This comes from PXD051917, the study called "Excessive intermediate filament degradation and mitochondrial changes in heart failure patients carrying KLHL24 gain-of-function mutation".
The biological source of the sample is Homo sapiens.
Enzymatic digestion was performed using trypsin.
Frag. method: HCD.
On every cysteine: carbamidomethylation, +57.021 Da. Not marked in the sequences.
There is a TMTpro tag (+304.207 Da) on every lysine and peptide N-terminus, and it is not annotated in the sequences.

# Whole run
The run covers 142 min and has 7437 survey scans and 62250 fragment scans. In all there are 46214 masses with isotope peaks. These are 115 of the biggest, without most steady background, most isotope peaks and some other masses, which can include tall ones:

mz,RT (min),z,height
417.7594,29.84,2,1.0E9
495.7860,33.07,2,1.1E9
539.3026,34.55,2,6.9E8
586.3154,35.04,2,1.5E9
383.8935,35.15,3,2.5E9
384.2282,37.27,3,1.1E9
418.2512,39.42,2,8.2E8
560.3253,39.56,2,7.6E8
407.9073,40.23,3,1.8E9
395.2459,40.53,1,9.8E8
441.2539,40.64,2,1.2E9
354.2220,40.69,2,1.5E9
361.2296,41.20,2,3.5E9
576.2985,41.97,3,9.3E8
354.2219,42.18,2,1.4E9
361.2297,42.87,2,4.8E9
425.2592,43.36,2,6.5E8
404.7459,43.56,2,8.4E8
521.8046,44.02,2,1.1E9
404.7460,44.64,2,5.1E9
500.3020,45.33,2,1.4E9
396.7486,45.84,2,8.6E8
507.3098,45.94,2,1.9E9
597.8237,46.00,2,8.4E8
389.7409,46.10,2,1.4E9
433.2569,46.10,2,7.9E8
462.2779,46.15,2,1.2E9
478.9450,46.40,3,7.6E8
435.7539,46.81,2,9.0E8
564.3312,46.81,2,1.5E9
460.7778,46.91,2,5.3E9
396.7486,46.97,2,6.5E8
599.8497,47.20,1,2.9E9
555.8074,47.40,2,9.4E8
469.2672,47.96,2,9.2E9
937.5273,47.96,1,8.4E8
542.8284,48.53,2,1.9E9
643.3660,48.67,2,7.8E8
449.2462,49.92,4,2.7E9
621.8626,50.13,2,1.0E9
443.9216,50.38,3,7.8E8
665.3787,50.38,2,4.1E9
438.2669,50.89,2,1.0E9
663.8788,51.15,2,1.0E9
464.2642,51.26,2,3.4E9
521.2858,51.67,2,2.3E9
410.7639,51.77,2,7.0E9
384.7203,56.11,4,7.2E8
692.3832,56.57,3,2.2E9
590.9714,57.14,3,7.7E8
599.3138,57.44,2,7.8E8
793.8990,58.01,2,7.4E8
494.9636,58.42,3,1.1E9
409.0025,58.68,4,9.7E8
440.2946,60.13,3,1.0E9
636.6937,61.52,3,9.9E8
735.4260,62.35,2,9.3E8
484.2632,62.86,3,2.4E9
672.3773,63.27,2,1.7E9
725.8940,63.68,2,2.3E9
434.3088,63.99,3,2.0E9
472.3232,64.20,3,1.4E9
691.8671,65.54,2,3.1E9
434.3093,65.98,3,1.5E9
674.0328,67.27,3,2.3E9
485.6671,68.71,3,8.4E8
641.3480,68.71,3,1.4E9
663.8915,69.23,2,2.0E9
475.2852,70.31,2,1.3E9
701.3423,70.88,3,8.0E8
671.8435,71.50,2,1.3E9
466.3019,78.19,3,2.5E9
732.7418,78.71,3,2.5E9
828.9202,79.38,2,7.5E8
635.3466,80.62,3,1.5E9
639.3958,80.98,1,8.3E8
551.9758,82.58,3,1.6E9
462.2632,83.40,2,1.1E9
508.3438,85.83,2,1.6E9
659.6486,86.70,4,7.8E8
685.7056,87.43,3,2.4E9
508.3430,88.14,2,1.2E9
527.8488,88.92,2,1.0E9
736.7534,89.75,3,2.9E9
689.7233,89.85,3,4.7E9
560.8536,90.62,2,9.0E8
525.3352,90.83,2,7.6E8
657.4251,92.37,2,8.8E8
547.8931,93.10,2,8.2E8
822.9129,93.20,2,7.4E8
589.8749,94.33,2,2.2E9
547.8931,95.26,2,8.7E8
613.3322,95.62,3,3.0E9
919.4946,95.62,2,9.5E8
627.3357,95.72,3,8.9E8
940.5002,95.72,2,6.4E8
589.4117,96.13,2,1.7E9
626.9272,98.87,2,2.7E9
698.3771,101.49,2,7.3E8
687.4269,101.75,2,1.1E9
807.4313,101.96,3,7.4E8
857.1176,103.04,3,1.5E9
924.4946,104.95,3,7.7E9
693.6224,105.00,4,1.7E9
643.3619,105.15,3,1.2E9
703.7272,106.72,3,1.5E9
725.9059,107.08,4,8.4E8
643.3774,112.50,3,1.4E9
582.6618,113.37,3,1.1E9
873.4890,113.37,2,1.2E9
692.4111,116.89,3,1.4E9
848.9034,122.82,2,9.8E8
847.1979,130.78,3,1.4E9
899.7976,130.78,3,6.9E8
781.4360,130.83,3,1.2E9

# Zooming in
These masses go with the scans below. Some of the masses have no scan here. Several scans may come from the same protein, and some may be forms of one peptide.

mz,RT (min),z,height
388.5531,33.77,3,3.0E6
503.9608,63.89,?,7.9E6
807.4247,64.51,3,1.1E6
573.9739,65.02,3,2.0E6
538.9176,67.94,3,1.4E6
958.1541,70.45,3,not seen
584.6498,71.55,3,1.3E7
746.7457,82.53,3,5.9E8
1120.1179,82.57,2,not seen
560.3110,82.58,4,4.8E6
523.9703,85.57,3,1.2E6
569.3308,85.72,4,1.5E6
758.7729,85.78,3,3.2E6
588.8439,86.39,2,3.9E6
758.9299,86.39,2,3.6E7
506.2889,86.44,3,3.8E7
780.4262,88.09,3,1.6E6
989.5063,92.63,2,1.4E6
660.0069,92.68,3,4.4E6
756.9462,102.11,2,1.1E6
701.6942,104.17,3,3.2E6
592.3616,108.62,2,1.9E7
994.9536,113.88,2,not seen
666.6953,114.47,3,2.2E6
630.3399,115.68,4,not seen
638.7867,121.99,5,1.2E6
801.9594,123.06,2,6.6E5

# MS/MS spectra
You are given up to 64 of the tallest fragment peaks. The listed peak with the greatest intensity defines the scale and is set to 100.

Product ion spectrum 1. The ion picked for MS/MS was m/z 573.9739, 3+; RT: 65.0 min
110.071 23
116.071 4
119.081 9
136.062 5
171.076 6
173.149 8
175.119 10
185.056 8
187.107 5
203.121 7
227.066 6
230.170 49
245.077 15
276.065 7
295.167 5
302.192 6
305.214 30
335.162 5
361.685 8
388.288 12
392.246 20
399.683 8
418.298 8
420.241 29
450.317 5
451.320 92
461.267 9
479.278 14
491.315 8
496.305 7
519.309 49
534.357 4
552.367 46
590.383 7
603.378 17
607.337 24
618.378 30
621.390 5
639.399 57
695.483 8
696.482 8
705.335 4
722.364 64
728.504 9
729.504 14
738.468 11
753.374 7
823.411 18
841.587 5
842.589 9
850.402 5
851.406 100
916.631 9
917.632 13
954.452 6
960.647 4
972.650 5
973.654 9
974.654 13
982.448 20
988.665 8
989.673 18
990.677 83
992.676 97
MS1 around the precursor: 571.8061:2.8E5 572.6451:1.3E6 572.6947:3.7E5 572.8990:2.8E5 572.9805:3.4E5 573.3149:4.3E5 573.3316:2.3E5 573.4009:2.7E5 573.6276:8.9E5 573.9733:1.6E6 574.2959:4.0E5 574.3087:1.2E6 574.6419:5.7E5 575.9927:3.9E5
Candidate: SSQDEMVSTK
Certainty: high
Close rivals: none in contention
Protein: E3 ubiquitin-protein ligase Praja-2 (PJA2, O43164)
Explained peaks: cleaved tag (305.214); b1 (392.246); y1 (451.320); b2-H2O (461.267); b2 (479.278); y2-H2O (534.357); y2 (552.367); b3 (607.337); y3-H2O (621.390); y3 (639.399); b4-NH3 (705.335); b4 (722.364); y4 (738.468); a5 (823.411); b5 (851.406); a6 (954.452); b6 (982.448)

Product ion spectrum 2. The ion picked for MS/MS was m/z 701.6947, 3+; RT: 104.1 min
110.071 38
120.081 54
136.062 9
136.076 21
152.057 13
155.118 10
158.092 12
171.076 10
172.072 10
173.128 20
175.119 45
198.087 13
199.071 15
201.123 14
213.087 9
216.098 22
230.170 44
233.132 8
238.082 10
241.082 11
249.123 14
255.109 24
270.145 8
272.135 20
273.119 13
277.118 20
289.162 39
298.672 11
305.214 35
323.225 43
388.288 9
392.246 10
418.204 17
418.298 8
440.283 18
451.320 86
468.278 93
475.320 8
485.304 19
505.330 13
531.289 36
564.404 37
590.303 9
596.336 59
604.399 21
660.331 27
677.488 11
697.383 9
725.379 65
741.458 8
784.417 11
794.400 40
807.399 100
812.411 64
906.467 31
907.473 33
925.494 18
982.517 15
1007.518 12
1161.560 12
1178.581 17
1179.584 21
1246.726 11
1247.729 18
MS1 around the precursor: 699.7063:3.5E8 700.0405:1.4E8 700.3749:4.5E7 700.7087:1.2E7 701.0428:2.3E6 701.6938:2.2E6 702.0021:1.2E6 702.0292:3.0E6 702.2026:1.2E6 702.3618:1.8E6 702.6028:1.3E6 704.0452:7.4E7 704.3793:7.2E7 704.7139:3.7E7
Candidate: YQESLGNTVFELENR
Certainty: high
Close rivals: none in contention
Protein: E3 ubiquitin-protein ligase Praja-2 (PJA2, O43164)
Explained peaks: Imm-F (120.081); Imm-Y (136.076); y1-NH3 (158.092); int GN (172.072); int SL-CO (173.128); y1 (175.119); int NT-H2O (198.087); int SL (201.123); int NT (216.098); int FE-CO (249.123); int GNT-H2O (255.109); y2-NH3 (272.135); int GNT (273.119); int FE (277.118); y2 (289.162); cleaved tag (305.214); y3 (418.204); a1 (440.283); b1 (468.278); y4 (531.289); b2 (596.336); y5 (660.331); a3 (697.383); b3 (725.379); a4 (784.417); b4-H2O (794.400); y6 (807.399); b4 (812.411); y7 (906.467); y7 iso1 (907.473); b5 (925.494); b6 (982.517); y8 (1007.518); y10-NH3 (1161.560); y10 (1178.581); y10 iso1 (1179.584)

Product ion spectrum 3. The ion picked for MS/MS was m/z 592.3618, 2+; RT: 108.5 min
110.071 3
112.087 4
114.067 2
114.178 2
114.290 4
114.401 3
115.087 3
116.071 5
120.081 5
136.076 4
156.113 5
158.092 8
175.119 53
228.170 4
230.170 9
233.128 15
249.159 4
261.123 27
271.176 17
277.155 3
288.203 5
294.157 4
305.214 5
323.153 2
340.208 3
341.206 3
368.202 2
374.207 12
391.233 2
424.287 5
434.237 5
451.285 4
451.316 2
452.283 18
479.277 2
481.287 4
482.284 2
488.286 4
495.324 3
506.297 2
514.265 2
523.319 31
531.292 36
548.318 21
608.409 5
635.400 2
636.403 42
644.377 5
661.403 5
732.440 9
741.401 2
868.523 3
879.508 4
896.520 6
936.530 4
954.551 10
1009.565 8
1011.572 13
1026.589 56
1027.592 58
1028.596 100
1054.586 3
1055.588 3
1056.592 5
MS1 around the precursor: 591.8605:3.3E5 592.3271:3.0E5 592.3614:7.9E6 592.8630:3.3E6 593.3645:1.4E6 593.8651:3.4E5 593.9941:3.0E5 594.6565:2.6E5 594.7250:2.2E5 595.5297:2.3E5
Candidate: FALPYIR
Certainty: fairly high
Close rivals: none in contention
Protein: Uroporphyrinogen decarboxylase (UROD, P06132)
Explained peaks: Imm-R-NH3 (112.087); Imm-F (120.081); Imm-Y (136.076); y1-NH3 (158.092); y1 (175.119); int PY-CO (233.128); int YI-CO (249.159); int PY (261.123); y2-NH3 (271.176); int YI (277.155); y2 (288.203); cleaved tag (305.214); int LPY (374.207); a1 (424.287); y3-NH3 (434.237); b1 (452.283); a2 (495.324); b2 (523.319); y4-NH3 (531.292); y4 (548.318); a3 (608.409); b3 (636.403); y5-NH3 (644.377); y5 (661.403); y6 (732.440); a5 (868.523); b5 (896.520)

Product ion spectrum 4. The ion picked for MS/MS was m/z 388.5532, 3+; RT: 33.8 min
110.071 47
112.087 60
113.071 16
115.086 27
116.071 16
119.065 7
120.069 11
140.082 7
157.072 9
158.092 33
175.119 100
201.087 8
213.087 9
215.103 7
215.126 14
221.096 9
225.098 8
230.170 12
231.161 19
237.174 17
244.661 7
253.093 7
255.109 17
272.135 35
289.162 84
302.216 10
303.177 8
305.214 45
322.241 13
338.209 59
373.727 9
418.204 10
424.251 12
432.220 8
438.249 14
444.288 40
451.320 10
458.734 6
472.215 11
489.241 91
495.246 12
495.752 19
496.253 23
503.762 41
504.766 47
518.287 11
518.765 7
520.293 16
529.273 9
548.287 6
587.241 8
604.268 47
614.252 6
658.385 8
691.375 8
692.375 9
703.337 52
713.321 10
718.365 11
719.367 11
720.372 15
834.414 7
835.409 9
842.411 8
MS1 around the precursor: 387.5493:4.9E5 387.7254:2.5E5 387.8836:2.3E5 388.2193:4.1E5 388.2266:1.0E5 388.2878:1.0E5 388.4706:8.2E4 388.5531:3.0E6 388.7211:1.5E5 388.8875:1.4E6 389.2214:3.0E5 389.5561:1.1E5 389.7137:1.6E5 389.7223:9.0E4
Candidate: RVDAENR
Certainty: high
Close rivals: none in contention
Protein: Prelamin-A/C (LMNA, P02545)
Explained peaks: Imm-R-NH3 (112.087); y1-NH3 (158.092); y1 (175.119); int AE (201.087); int VD (215.103); b1++ (231.161); y2-NH3 (272.135); y2 (289.162); cleaved tag (305.214); b3++ (338.209); b4++ (373.727); y3 (418.204); b5++ (438.249); y4-NH3 (472.215); y4 (489.241); y5-NH3 (587.241); y5 (604.268); b3-NH3 (658.385); y6 (703.337)

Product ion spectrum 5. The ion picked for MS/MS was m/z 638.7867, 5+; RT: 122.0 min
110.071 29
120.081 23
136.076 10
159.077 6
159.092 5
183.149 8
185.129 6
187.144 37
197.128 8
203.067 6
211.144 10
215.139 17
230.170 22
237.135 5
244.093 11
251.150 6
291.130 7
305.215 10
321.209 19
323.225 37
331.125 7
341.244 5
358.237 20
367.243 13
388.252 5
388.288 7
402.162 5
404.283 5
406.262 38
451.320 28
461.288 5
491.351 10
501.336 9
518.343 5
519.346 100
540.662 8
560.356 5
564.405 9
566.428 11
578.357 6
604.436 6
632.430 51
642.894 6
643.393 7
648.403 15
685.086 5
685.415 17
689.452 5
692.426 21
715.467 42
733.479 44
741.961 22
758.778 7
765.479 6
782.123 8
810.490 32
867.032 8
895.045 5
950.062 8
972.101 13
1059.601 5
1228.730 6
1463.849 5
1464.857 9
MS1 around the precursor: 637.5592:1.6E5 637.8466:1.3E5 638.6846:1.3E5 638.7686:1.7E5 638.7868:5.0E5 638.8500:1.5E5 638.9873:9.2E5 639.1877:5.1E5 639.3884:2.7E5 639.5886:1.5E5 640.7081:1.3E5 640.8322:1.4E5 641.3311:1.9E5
Candidate: none found

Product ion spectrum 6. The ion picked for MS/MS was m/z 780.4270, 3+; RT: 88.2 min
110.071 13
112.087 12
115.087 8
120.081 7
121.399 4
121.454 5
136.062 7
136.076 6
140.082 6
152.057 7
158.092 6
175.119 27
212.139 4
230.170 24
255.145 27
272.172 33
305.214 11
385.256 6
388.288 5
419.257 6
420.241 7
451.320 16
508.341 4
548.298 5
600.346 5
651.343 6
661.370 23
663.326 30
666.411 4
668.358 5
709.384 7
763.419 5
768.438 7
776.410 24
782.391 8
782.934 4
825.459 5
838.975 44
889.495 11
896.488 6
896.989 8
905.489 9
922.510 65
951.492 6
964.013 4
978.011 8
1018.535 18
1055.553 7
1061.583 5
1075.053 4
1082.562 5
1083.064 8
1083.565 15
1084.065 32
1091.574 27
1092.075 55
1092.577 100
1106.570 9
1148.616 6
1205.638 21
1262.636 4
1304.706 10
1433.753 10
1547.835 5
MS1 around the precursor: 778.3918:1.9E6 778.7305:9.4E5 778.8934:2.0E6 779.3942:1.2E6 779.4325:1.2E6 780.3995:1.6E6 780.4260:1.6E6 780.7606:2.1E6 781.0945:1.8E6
Candidate: NEDLLEVGSRPGPASQLPR
Certainty: high
Close rivals: none in contention
Protein: 28S rRNA (cytosine-C(5))-methyltransferase (NSUN5, Q96P11)
Explained peaks: Imm-R-NH3 (112.087); y1-NH3 (158.092); y1 (175.119); y2-NH3 (255.145); y2 (272.172); cleaved tag (305.214); y3 (385.256); b1 (419.257); b2 (548.298); y5 (600.346); y13++ (661.370); b3 (663.326); b10++ (709.384); y7 (768.438); b4 (776.410); y8 (825.459); y16++ (838.975); b5 (889.495); y17++ (896.488); y17++ iso1 (896.989); y9-NH3 (905.489); y9 (922.510); b16++ (978.011); b6 (1018.535); y10-NH3 (1061.583); y11-NH3 (1148.616); y12-NH3 (1205.638); y13-NH3 (1304.706); y14-NH3 (1433.753)

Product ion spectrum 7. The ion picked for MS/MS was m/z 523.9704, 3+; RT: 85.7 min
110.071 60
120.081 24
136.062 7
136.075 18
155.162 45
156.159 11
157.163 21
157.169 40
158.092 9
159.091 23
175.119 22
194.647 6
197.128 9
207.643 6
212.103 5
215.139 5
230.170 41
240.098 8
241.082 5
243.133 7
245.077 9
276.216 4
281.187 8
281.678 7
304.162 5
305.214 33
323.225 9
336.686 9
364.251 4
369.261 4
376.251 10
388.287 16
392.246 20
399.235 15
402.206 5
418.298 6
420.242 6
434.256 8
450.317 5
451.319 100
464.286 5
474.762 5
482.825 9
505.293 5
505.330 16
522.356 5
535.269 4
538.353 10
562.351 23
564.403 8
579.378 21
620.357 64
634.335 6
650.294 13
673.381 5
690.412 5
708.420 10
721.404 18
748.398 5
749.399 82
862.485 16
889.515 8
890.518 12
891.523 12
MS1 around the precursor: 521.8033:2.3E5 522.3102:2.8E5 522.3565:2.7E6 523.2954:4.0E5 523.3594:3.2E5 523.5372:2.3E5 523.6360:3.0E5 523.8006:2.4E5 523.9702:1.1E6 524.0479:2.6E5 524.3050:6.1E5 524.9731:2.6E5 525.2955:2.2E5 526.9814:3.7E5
Candidate: SLDELEQK
Certainty: high
Close rivals: none in contention
Protein: TELO2-interacting protein 1 homolog (TTI1, O43156)
Explained peaks: y2-NH3++ (281.678); cleaved tag (305.214); a1 (364.251); b1 (392.246); y1 (451.319); b2 (505.330); y2-NH3 (562.351); y2 (579.378); b3 (620.357); y3-H2O (690.412); y3 (708.420); a4 (721.404); b4 (749.399); b5 (862.485)

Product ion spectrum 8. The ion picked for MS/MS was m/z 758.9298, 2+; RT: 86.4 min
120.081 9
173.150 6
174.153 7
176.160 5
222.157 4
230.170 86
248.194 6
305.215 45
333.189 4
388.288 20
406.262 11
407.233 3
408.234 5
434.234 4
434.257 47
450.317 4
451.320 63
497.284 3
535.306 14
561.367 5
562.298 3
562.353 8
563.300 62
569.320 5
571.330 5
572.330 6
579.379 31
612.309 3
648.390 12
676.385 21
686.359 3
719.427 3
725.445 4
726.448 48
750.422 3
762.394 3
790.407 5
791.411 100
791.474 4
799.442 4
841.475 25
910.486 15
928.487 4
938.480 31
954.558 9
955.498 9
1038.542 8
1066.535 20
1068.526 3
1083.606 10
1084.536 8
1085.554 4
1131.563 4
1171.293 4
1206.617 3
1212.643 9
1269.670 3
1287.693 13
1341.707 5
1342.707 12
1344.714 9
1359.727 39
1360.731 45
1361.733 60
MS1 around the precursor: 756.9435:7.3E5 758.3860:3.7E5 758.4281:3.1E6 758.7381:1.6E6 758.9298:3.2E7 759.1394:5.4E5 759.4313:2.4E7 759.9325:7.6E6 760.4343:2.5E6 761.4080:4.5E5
Candidate: EELDFQK
Certainty: high
Close rivals: none in contention
Protein: Prelamin-A/C (LMNA, P02545)
Explained peaks: Imm-F (120.081); cleaved tag (305.215); a1 (406.262); b1 (434.257); y1 (451.320); a2 (535.306); y2-H2O (561.367); y2-NH3 (562.353); b2 (563.300); y2 (579.379); a3 (648.390); b3 (676.385); y3 (726.448); parent-NH3++ (750.422); b4 (791.411); y4 (841.475); a5 (910.486); b5 (938.480); y5 (954.558); a6 (1038.542); b6 (1066.535); y6 (1083.606)

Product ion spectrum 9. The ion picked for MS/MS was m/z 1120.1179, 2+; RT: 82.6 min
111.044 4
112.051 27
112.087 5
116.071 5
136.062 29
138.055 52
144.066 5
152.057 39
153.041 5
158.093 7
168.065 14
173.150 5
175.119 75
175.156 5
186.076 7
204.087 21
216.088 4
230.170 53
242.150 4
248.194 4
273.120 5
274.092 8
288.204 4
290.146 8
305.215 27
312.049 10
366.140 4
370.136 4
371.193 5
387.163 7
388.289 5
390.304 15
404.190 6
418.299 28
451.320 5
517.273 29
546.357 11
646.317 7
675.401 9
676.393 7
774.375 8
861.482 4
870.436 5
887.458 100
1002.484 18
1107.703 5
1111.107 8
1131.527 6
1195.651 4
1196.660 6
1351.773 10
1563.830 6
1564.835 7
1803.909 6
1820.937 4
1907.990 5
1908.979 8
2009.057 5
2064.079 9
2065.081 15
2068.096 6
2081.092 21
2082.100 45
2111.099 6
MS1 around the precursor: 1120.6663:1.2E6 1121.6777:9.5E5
Candidate: LQEKEDLQELNDR isolated at M+1
Certainty: high
Close rivals: none in contention
Protein: Prelamin-A/C (LMNA, P02545)
Explained peaks: Imm-R-NH3 (112.087); y1-NH3 (158.093); y1 (175.119); int LQ (242.150); y2-NH3 (273.120); y2 (290.146); cleaved tag (305.215); int LQE (371.193); y3-NH3 (387.163); a1 (390.304); y3 (404.190); b1 (418.299); y4 (517.273); b2 (546.357); y5 (646.317); b3 (675.401); b6++ (676.393); y6 (774.375); b9++ (861.482); y7-NH3 (870.436); y7 (887.458); y8 (1002.484); b4 (1107.703); parent-NH3++ (1111.107); y9 (1131.527); b6 (1351.773); y10 (1563.830); y10 iso1 (1564.835); y12-NH3 (1803.909); y12 (1820.937)

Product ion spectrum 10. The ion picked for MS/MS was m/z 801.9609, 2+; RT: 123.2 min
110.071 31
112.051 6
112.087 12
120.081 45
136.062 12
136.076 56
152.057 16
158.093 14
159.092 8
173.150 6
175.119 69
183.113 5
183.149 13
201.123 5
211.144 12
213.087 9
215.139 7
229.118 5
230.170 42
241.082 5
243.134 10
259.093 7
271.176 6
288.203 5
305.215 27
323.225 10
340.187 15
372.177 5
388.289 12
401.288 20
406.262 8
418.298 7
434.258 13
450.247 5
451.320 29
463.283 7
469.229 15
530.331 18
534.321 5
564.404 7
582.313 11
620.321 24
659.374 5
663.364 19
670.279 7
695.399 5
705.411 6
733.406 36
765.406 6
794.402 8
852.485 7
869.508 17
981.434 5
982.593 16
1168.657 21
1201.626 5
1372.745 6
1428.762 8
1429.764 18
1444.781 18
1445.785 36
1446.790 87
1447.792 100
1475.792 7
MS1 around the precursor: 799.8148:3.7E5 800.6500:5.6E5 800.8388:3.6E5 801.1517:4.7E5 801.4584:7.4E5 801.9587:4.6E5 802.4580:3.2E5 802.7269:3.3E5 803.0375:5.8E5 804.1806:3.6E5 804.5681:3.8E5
Candidate: EGELPLEELLR isolated at M+1
Certainty: high
Close rivals: none in contention
Protein: Helicase SRCAP (SRCAP, Q6ZRS2)
Explained peaks: Imm-R-NH3 (112.087); y1-NH3 (158.093); y1 (175.119); y2-NH3 (271.176); y2 (288.203); cleaved tag (305.215); int ELP (340.187); int LEE (372.177); y3 (401.288); a1 (406.262); b1 (434.258); a2 (463.283); int PLEE (469.229); y4 (530.331); int PLEEL (582.313); b3 (620.321); y5 (659.374); int PLEELL (695.399); a4 (705.411); b4 (733.406); y7-NH3 (852.485); y7 (869.508); y8 (982.593); y10 (1168.657); b8 (1201.626)

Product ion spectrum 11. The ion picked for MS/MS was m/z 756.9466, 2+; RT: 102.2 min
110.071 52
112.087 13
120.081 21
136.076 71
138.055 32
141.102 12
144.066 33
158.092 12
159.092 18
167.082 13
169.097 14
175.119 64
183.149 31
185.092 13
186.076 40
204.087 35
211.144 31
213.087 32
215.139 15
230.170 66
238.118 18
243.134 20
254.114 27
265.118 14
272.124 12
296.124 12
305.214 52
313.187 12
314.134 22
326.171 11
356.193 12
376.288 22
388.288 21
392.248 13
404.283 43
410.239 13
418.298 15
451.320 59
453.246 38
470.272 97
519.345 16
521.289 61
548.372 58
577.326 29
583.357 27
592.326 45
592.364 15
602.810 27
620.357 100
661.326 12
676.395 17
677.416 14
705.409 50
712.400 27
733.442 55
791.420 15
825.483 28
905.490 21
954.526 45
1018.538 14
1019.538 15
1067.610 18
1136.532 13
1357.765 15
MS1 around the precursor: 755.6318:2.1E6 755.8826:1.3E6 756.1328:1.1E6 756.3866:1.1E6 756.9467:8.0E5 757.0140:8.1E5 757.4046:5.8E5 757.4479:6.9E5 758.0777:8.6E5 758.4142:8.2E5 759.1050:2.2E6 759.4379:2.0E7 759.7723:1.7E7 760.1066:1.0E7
Candidate: VWGMGLNK
Certainty: low
Close rivals: PGVESMRK isolated at M+1, very low
Another sequence also explains some of the peaks.
Protein: RCC1-like G exchanging factor-like protein (RCC1L, Q96I51), if the peptide is right
Explained peaks (best match): Imm-W (159.092); cleaved tag (305.214); a1 (376.288); b1 (404.283); y1 (451.320)
Probable second peptide in the scan: SEVIGDGNQIEIEIPPTR (3+, m/z 757.74): y1 (175.119); y4 (470.272); b2 (521.289); y5 (583.357); b3 (620.357); y6 (712.400); b4 (733.442); y7 (825.483); b6 (905.490); y8 (954.526); y9 (1067.610)

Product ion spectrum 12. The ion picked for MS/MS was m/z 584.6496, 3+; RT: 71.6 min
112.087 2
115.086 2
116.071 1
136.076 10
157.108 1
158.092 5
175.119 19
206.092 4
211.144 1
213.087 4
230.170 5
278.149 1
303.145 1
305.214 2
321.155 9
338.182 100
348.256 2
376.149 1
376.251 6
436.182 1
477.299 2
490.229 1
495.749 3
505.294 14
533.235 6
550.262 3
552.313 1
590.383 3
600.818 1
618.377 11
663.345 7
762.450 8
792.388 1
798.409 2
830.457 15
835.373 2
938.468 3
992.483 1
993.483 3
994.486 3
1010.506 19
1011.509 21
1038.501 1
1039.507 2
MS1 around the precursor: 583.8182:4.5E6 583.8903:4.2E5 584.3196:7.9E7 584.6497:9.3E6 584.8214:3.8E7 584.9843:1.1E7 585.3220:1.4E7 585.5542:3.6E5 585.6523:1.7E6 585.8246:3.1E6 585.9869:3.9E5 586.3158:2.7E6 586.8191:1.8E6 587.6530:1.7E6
Candidate: RQNGDDPLLTYR
Certainty: fairly high
Close rivals: none in contention
Protein: Prelamin-A/C (LMNA, P02545)
Explained peaks: Imm-R-NH3 (112.087); Imm-Y (136.076); y1-H2O (157.108); y1-NH3 (158.092); y1 (175.119); int PL (211.144); int DP (213.087); cleaved tag (305.214); y2-NH3 (321.155); y2 (338.182); b6++ (495.749); y4 (552.313); b8++ (600.818); y6 (762.450)
Probable second peptide in the scan: AELPDYR (2+, m/z 584.32): b2 (505.294); y4 (550.262); b3 (618.377); y5 (663.345); y6 (792.388); b5 (830.457)

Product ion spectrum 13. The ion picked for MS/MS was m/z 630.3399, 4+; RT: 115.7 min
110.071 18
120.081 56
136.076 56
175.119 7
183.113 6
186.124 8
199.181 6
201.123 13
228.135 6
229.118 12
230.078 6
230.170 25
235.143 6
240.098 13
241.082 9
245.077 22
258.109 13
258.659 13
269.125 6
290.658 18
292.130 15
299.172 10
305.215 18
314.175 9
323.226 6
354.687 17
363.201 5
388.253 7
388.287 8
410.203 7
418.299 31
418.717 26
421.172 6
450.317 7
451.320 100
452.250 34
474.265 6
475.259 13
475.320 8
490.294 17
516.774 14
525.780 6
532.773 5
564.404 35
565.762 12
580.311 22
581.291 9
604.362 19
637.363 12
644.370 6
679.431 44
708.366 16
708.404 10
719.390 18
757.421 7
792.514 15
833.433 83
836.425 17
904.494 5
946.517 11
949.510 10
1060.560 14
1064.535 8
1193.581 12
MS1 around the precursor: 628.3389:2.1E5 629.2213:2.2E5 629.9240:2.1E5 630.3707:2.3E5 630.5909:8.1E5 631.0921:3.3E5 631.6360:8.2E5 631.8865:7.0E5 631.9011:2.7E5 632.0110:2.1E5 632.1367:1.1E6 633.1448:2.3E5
Candidate: M(ox)QQQLDEYQELLDIK
Certainty: high
Close rivals: none in contention
Protein: Prelamin-A/C (LMNA, P02545)
Explained peaks: Imm-Y (136.076); int LD-CO (201.123); int LD (229.118); int QE-H2O (240.098); int DE (245.077); int QE (258.109); int YQ (292.130); cleaved tag (305.215); int EYQ (421.172); y1 (451.320); b1 (452.250); y2 (564.404); b2 (580.311); b3-CH4SO (644.370); y3 (679.431); b3 (708.366); y9-NH3++ (719.390); y4 (792.514); b4 (836.425); b5 (949.510); b6 (1064.535); b7 (1193.581)

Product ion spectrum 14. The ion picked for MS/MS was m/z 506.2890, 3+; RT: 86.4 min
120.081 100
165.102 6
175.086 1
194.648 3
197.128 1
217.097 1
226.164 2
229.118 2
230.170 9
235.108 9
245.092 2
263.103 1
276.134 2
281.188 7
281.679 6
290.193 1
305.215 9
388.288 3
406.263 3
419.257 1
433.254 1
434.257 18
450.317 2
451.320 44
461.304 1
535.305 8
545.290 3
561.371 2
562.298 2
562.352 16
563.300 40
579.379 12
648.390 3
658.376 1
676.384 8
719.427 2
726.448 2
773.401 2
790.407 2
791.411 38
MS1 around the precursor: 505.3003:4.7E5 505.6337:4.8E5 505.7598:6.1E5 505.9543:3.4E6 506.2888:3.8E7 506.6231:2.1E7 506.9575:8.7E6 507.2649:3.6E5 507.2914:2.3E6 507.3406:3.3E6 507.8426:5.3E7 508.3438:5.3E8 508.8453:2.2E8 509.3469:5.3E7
The same neutral mass as scan 8, in a different charge state and at about the same time. The peaks in common include that scan's b1, b2, b3, b4, y1, y2 and y3.
Candidate: EELDFQK
Certainty: high
Close rivals: none in contention
Protein: Prelamin-A/C (LMNA, P02545)
Explained peaks: Imm-F (120.081); y1++ (226.164); int LD (229.118); int DF-CO (235.108); int DF (263.103); int FQ (276.134); y2-NH3++ (281.679); y2++ (290.193); cleaved tag (305.215); a1 (406.263); b1 (434.257); y1 (451.320); a2 (535.305); b2-H2O (545.290); y2-H2O (561.371); y2-NH3 (562.352); b2 (563.300); y2 (579.379); a3 (648.390); b3-H2O (658.376); b3 (676.384); y3 (726.448); b4-H2O (773.401); b4 (791.411)

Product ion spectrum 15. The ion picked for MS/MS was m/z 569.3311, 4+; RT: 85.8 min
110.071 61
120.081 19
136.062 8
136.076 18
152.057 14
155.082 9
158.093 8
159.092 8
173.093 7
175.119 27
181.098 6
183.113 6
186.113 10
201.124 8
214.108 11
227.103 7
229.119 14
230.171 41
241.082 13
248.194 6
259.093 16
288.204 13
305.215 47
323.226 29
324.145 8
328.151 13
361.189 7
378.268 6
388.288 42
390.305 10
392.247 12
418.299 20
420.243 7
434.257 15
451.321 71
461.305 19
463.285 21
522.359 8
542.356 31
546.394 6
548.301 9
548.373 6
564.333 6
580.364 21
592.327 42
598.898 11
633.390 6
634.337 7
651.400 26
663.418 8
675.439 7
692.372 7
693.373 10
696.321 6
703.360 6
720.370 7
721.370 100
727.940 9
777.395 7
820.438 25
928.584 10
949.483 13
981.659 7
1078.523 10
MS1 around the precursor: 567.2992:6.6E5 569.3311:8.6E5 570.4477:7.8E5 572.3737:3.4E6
Candidate: SAEEVEEIKAEK
Certainty: high
Close rivals: none in contention
Protein: Peptidyl-prolyl cis-trans isomerase-like 4 (PPIL4, Q8WUA2)
Explained peaks: cleaved tag (305.215); b1 (392.247); y1 (451.321); b2 (463.285); y4++ (542.356); a3 (564.333); y2 (580.364); b3 (592.327); y5++ (598.898); y3-H2O (633.390); y3 (651.400); y6++ (663.418); int EIK (675.439); a4 (693.373); b4-H2O (703.360); b4 (721.370); y7++ (727.940); b5 (820.438); b6 (949.483); b7 (1078.523)

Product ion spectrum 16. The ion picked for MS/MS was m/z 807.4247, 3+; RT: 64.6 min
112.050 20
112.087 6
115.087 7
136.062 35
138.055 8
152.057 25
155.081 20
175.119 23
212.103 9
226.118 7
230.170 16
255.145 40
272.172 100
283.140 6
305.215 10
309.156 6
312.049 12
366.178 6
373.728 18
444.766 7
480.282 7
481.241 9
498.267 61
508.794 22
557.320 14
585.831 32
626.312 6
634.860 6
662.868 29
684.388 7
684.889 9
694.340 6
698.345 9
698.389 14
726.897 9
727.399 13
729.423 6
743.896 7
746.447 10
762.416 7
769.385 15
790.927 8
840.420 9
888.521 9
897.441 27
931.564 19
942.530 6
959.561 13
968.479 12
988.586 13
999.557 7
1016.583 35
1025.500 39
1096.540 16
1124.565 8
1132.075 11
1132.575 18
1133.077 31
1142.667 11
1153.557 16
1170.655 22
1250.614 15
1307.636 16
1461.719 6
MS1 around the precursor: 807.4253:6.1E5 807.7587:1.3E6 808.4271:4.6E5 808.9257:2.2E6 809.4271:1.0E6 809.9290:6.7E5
Candidate: LRGDAAAGPGPGAGAGAAAEPEPR
Certainty: high
Close rivals: none in contention
Protein: Nucleoredoxin (NXN, Q6DKJ4)
Explained peaks: Imm-R-NH3 (112.087); int GP (155.081); y1 (175.119); int GPG (212.103); int AGP (226.118); y2-NH3 (255.145); y2 (272.172); int AGPG (283.140); cleaved tag (305.215); int GPGP (309.156); b4++ (373.728); b6++ (444.766); b7++ (480.282); y4-NH3 (481.241); y4 (498.267); b8++ (508.794); b9++ (557.320); b10++ (585.831); b12++ (662.868); y16-NH3++ (694.340); y6 (698.345); b13++ (698.389); b14++ (726.897); b14++ iso1 (727.399); b4-NH3 (729.423); b4 (746.447); b15++ (762.416); y7 (769.385); b16++ (790.927); y8 (840.420); b6 (888.521); y9 (897.441); a7 (931.564); b7-NH3 (942.530); b7 (959.561); y10 (968.479); a8 (988.586); b8-NH3 (999.557); b8 (1016.583); y11 (1025.500); y12 (1096.540); a10 (1142.667); y13 (1153.557); b10 (1170.655); y14 (1250.614); y15 (1307.636); y17 (1461.719)

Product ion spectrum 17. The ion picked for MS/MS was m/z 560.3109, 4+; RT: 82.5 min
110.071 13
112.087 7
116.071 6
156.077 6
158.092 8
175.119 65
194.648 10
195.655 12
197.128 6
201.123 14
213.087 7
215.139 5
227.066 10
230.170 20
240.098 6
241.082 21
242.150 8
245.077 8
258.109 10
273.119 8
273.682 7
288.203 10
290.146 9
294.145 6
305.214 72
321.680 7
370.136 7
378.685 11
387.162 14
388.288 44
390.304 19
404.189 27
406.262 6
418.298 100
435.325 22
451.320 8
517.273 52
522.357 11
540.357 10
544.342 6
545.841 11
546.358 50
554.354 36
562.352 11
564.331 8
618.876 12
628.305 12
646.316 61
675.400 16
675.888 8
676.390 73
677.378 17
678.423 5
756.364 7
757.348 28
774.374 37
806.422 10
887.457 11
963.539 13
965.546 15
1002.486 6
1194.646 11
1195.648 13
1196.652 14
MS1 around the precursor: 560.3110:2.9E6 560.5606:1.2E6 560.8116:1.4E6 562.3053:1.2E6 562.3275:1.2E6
Candidate: LQEKEDLQELNDR
Certainty: high
Close rivals: none in contention
Protein: Prelamin-A/C (LMNA, P02545)
Explained peaks: Imm-R-NH3 (112.087); y1-NH3 (158.092); y1 (175.119); int ED-H2O (227.066); int QE-H2O (240.098); int LQ (242.150); int ED (245.077); int QE (258.109); y2-NH3 (273.119); y2 (290.146); cleaved tag (305.214); y6-H2O++ (378.685); y3-NH3 (387.162); a1 (390.304); y3 (404.189); b1 (418.298); y4 (517.273); int EK-H2O (544.342); b4-NH3++ (545.841); b2 (546.358); b4++ (554.354); int EK (562.352); b5++ (618.876); y5-H2O (628.305); y5 (646.316); b3 (675.400); b6++ (676.390); int KED (677.378); y6-H2O (756.364); y6-NH3 (757.348); y6 (774.374); int EKED (806.422); y7 (887.457); y8 (1002.486)

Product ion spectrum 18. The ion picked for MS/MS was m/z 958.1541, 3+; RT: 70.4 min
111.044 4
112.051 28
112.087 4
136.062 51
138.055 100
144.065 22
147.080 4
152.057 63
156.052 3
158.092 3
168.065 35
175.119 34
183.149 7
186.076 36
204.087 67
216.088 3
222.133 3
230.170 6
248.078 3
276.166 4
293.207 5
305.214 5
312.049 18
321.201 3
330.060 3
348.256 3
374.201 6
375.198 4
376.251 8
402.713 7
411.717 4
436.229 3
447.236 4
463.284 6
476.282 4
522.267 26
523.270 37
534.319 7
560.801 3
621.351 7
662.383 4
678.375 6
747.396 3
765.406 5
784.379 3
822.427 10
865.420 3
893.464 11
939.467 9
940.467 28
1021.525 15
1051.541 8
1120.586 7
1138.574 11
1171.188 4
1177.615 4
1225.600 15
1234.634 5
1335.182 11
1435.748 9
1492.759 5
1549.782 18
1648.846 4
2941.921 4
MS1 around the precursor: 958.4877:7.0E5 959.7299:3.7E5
Candidate: ASASGSGAQVGGPISSGSSASSVTVTR with O-linked sugar of composition HexNAc1 (+203.079 Da); the site is not settled
Certainty: fairly high
Close rivals: none in contention
Protein: Prelamin-A/C (LMNA, P02545)
Explained peaks: Imm-R-NH3 (112.087); HexNAc fragment (138.055); HexNAc fragment (144.065); y1-NH3 (158.092); HexNAc-2H2O (168.065); y1 (175.119); HexNAc-H2O (186.076); HexNAc (204.087); y2 (276.166); cleaved tag (305.214); a1 (348.256); b1 (376.251); b2 (463.284); y4 (476.282); b3 (534.319); b4 (621.351); y6 (662.383); b5 (678.375); b6-H2O (747.396); b6 (765.406); b7 (822.427); b8 (893.464); b9 (1021.525); y11 (1051.541); b10 (1120.586); y12 (1138.574); b11 (1177.615); y13 (1225.600); b12 (1234.634); Y0++ (1335.182); y15 (1435.748); y16 (1492.759); y17 (1549.782); y18 (1648.846)

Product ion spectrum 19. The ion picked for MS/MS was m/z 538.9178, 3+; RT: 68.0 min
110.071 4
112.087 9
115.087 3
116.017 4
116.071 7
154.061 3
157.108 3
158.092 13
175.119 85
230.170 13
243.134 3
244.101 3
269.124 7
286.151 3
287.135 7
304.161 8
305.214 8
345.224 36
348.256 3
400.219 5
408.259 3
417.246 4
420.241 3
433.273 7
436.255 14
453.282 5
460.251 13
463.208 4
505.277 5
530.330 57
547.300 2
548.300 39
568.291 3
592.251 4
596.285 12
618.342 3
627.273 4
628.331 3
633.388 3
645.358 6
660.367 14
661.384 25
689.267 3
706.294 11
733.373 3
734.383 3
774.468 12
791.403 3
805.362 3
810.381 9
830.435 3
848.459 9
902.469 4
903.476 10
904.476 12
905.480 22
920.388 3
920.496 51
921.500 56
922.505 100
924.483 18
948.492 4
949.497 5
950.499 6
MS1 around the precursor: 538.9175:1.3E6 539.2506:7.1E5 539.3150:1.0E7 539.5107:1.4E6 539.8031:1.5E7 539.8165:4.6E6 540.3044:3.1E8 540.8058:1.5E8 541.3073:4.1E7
Candidate: MCVDVNECQR
Certainty: high
Close rivals: none in contention
Protein: Fibulin-1 (FBLN1, P23142)
Explained peaks: Imm-R-NH3 (112.087); y1-H2O (157.108); y1-NH3 (158.092); y1 (175.119); y2-NH3 (286.151); cleaved tag (305.214); a1 (408.259); b1 (436.255); y3 (463.208); a2 (568.291); y4 (592.251); b2 (596.285); y5-NH3 (689.267); y5 (706.294); y6 (805.362); b4 (810.381); y7 (920.388)

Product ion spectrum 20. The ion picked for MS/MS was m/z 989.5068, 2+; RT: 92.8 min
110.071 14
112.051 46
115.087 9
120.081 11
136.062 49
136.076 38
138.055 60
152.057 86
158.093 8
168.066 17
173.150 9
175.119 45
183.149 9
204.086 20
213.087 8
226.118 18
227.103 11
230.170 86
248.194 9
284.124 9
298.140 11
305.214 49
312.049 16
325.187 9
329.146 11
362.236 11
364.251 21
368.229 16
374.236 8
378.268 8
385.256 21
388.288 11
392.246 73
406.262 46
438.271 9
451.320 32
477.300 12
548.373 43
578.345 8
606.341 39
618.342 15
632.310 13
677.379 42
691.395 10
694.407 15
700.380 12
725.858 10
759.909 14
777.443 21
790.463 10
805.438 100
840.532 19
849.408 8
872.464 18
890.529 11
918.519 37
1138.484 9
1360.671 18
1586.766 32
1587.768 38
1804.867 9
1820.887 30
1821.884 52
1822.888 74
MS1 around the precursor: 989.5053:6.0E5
Candidate: SPEACCELTLQPLR
Certainty: fairly high
Close rivals: none in contention
Protein: Uroporphyrinogen decarboxylase (UROD, P06132)
Explained peaks: y1-NH3 (158.093); y1 (175.119); cleaved tag (305.214); a1 (364.251); y3-NH3 (368.229); y3 (385.256); b1 (392.246); b3 (618.342); y7 (840.532); b5 (849.408); b7 (1138.484); y11 (1360.671); y13 (1586.766); y13 iso1 (1587.768)

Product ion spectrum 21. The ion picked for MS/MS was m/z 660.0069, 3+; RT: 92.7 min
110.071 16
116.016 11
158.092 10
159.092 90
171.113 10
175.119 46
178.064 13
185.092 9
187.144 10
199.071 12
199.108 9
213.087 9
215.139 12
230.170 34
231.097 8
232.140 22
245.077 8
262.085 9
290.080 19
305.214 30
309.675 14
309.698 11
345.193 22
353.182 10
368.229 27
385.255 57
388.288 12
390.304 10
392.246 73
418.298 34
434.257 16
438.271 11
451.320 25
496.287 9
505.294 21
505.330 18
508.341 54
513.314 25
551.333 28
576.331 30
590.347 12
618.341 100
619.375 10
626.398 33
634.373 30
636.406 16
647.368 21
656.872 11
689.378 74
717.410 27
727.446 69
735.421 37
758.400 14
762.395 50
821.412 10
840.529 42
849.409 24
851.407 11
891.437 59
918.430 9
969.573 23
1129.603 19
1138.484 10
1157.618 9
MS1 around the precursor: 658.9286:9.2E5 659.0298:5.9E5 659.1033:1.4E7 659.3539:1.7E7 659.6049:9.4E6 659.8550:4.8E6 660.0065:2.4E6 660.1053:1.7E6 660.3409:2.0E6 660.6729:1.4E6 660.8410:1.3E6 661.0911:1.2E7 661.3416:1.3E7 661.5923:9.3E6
The same neutral mass as scan 20, at another charge and at about the same time. The peaks in common include that scan's b1, b3, b5, b7, y1, y3 and y7.
Candidate: SPEACCELTLQPLR
Certainty: high
Close rivals: none in contention
Protein: Uroporphyrinogen decarboxylase (UROD, P06132)
Explained peaks: y1-NH3 (158.092); y1 (175.119); int LT-CO (187.144); int LT (215.139); int CE-CO (262.085); int CE (290.080); cleaved tag (305.214); y3-NH3 (368.229); y3 (385.255); b1 (392.246); y4-NH3 (496.287); y4 (513.314); a3 (590.347); b3 (618.341); y5 (626.398); b4 (689.378); y6 (727.446); a5 (821.412); y7 (840.529); b5 (849.409); y8 (969.573); y9 (1129.603); b7 (1138.484)

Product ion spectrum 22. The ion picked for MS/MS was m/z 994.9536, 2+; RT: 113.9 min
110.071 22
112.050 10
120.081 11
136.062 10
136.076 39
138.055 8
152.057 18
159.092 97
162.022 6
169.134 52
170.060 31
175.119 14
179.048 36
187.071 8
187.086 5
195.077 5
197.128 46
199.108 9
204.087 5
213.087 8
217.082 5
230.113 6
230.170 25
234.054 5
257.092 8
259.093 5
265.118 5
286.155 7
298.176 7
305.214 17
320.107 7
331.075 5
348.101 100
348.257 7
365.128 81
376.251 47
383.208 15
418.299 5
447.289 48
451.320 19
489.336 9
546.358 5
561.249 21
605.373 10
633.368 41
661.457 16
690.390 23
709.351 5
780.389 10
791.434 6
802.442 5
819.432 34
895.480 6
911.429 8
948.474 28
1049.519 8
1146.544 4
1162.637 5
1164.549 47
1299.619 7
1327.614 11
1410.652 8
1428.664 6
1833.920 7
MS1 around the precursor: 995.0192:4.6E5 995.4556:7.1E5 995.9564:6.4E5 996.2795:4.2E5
Candidate: AAWGEETDYTPVWC
Certainty: high
Close rivals: none in contention
Protein: Uroporphyrinogen decarboxylase (UROD, P06132)
Explained peaks: Imm-Y (136.076); Imm-W (159.092); int PV-CO (169.134); y1 (179.048); int GE (187.071); int PV (197.128); int TP (199.108); int TD (217.082); int EE (259.093); int YT (265.118); int VW (286.155); int TPV (298.176); cleaved tag (305.214); a1 (348.257); y2 (365.128); b1 (376.251); int PVW (383.208); b2 (447.289); y4 (561.249); a3 (605.373); b3 (633.368); b4 (690.390); a5 (791.434); b5 (819.432); b6 (948.474); b7 (1049.519); b8-H2O (1146.544); b8 (1164.549); a9 (1299.619); b9 (1327.614); b10-H2O (1410.652); b10 (1428.664)

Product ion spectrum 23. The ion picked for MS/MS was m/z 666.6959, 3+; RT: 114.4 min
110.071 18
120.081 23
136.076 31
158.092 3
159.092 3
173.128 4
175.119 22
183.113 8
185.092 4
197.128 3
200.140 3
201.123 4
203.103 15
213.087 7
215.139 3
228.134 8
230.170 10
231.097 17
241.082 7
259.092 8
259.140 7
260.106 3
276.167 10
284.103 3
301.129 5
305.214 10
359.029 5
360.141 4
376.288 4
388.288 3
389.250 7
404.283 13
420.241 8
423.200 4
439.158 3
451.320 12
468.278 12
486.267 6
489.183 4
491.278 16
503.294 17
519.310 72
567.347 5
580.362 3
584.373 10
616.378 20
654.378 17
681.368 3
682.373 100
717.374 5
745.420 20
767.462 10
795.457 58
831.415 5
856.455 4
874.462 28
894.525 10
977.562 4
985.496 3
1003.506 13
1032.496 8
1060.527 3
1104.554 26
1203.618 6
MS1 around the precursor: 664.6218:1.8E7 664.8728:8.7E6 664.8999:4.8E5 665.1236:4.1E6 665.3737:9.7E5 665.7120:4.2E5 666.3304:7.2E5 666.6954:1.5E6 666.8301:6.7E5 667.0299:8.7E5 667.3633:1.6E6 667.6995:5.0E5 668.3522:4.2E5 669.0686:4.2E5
Candidate: VDYLVTEEEINLTR
Certainty: high
Close rivals: none in contention
Protein: Synaptojanin-2-binding protein (SYNJ2BP, P57105)
Explained peaks: Imm-Y (136.076); y1-NH3 (158.092); int VT-CO (173.128); y1 (175.119); int VT-H2O (183.113); int LT-H2O (197.128); int IN-CO (200.140); int VT (201.123); int TE-CO (203.103); int TE-H2O (213.087); int LT (215.139); int IN (228.134); int TE (231.097); int EE-H2O (241.082); int EE (259.092); y2-NH3 (259.140); y2 (276.167); cleaved tag (305.214); int TEE (360.141); a1 (376.288); y3 (389.250); b1 (404.283); y4-NH3 (486.267); int TEEE (489.183); y4 (503.294); b2 (519.310); y5 (616.378); a3 (654.378); b3 (682.373); y6 (745.420); a4 (767.462); b4 (795.457); y7-H2O (856.455); y7 (874.462); b5 (894.525); b6-H2O (977.562); y8-H2O (985.496); y8 (1003.506); y9 (1104.554); y10 (1203.618)

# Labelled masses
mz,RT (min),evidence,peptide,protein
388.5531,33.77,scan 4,RVDAENR,LMNA
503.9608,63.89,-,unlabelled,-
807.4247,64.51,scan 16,LRGDAAAGPGPGAGAGAAAEPEPR,NXN
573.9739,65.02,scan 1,SSQDEMVSTK,PJA2
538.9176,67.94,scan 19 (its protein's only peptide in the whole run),MCVDVNECQR,FBLN1 (rests on one peptide)
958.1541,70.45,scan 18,"ASASGSGAQVGGPISSGSSASSVTVTR plus O-linked sugar of composition HexNAc1 (+203.079 Da), site not determined",LMNA
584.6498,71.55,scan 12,RQNGDDPLLTYR,LMNA
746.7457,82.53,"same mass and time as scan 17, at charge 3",LQEKEDLQELNDR,LMNA
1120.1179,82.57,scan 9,LQEKEDLQELNDR isolated at M+1,LMNA
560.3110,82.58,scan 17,LQEKEDLQELNDR,LMNA
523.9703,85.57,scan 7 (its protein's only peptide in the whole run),SLDELEQK,TTI1 (rests on one peptide)
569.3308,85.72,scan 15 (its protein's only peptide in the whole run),SAEEVEEIKAEK,PPIL4 (rests on one peptide)
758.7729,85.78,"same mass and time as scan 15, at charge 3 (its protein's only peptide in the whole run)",SAEEVEEIKAEK,PPIL4 (rests on one peptide)
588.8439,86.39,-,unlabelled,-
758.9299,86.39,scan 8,EELDFQK,LMNA
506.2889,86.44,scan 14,EELDFQK,LMNA
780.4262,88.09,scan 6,NEDLLEVGSRPGPASQLPR,NSUN5
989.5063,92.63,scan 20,SPEACCELTLQPLR,UROD
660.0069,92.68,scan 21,SPEACCELTLQPLR,UROD
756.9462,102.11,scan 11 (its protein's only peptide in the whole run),VWGMGLNK (only a guess),"RCC1L, if the peptide is right (rests on one peptide)"
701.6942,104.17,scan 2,YQESLGNTVFELENR,PJA2
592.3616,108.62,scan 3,FALPYIR,UROD
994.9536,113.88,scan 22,AAWGEETDYTPVWC,UROD
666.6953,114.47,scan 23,VDYLVTEEEINLTR,SYNJ2BP
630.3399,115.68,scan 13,M(ox)QQQLDEYQELLDIK,LMNA
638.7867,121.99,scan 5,unlabelled,-
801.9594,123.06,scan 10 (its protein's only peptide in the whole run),EGELPLEELLR isolated at M+1,SRCAP (rests on one peptide)

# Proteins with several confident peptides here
- Scans 1 and 2: 2 peptides of E3 ubiquitin-protein ligase Praja-2 (PJA2, O43164). These scans cover residues 193-207 and 259-268 of its 708 residues.
- Scans 3, 20, 21 and 22: 3 peptides of Uroporphyrinogen decarboxylase (UROD, P06132). These scans cover residues 22-35, 61-74 and 232-238 of its 367 residues.
- Scans 4, 8, 9, 12, 13, 14, 17 and 18: 6 peptides of Prelamin-A/C (LMNA, P02545). These scans cover residues 29-41, 190-196, 202-208, 352-366, 471-482 and 598-624 of its 664 residues.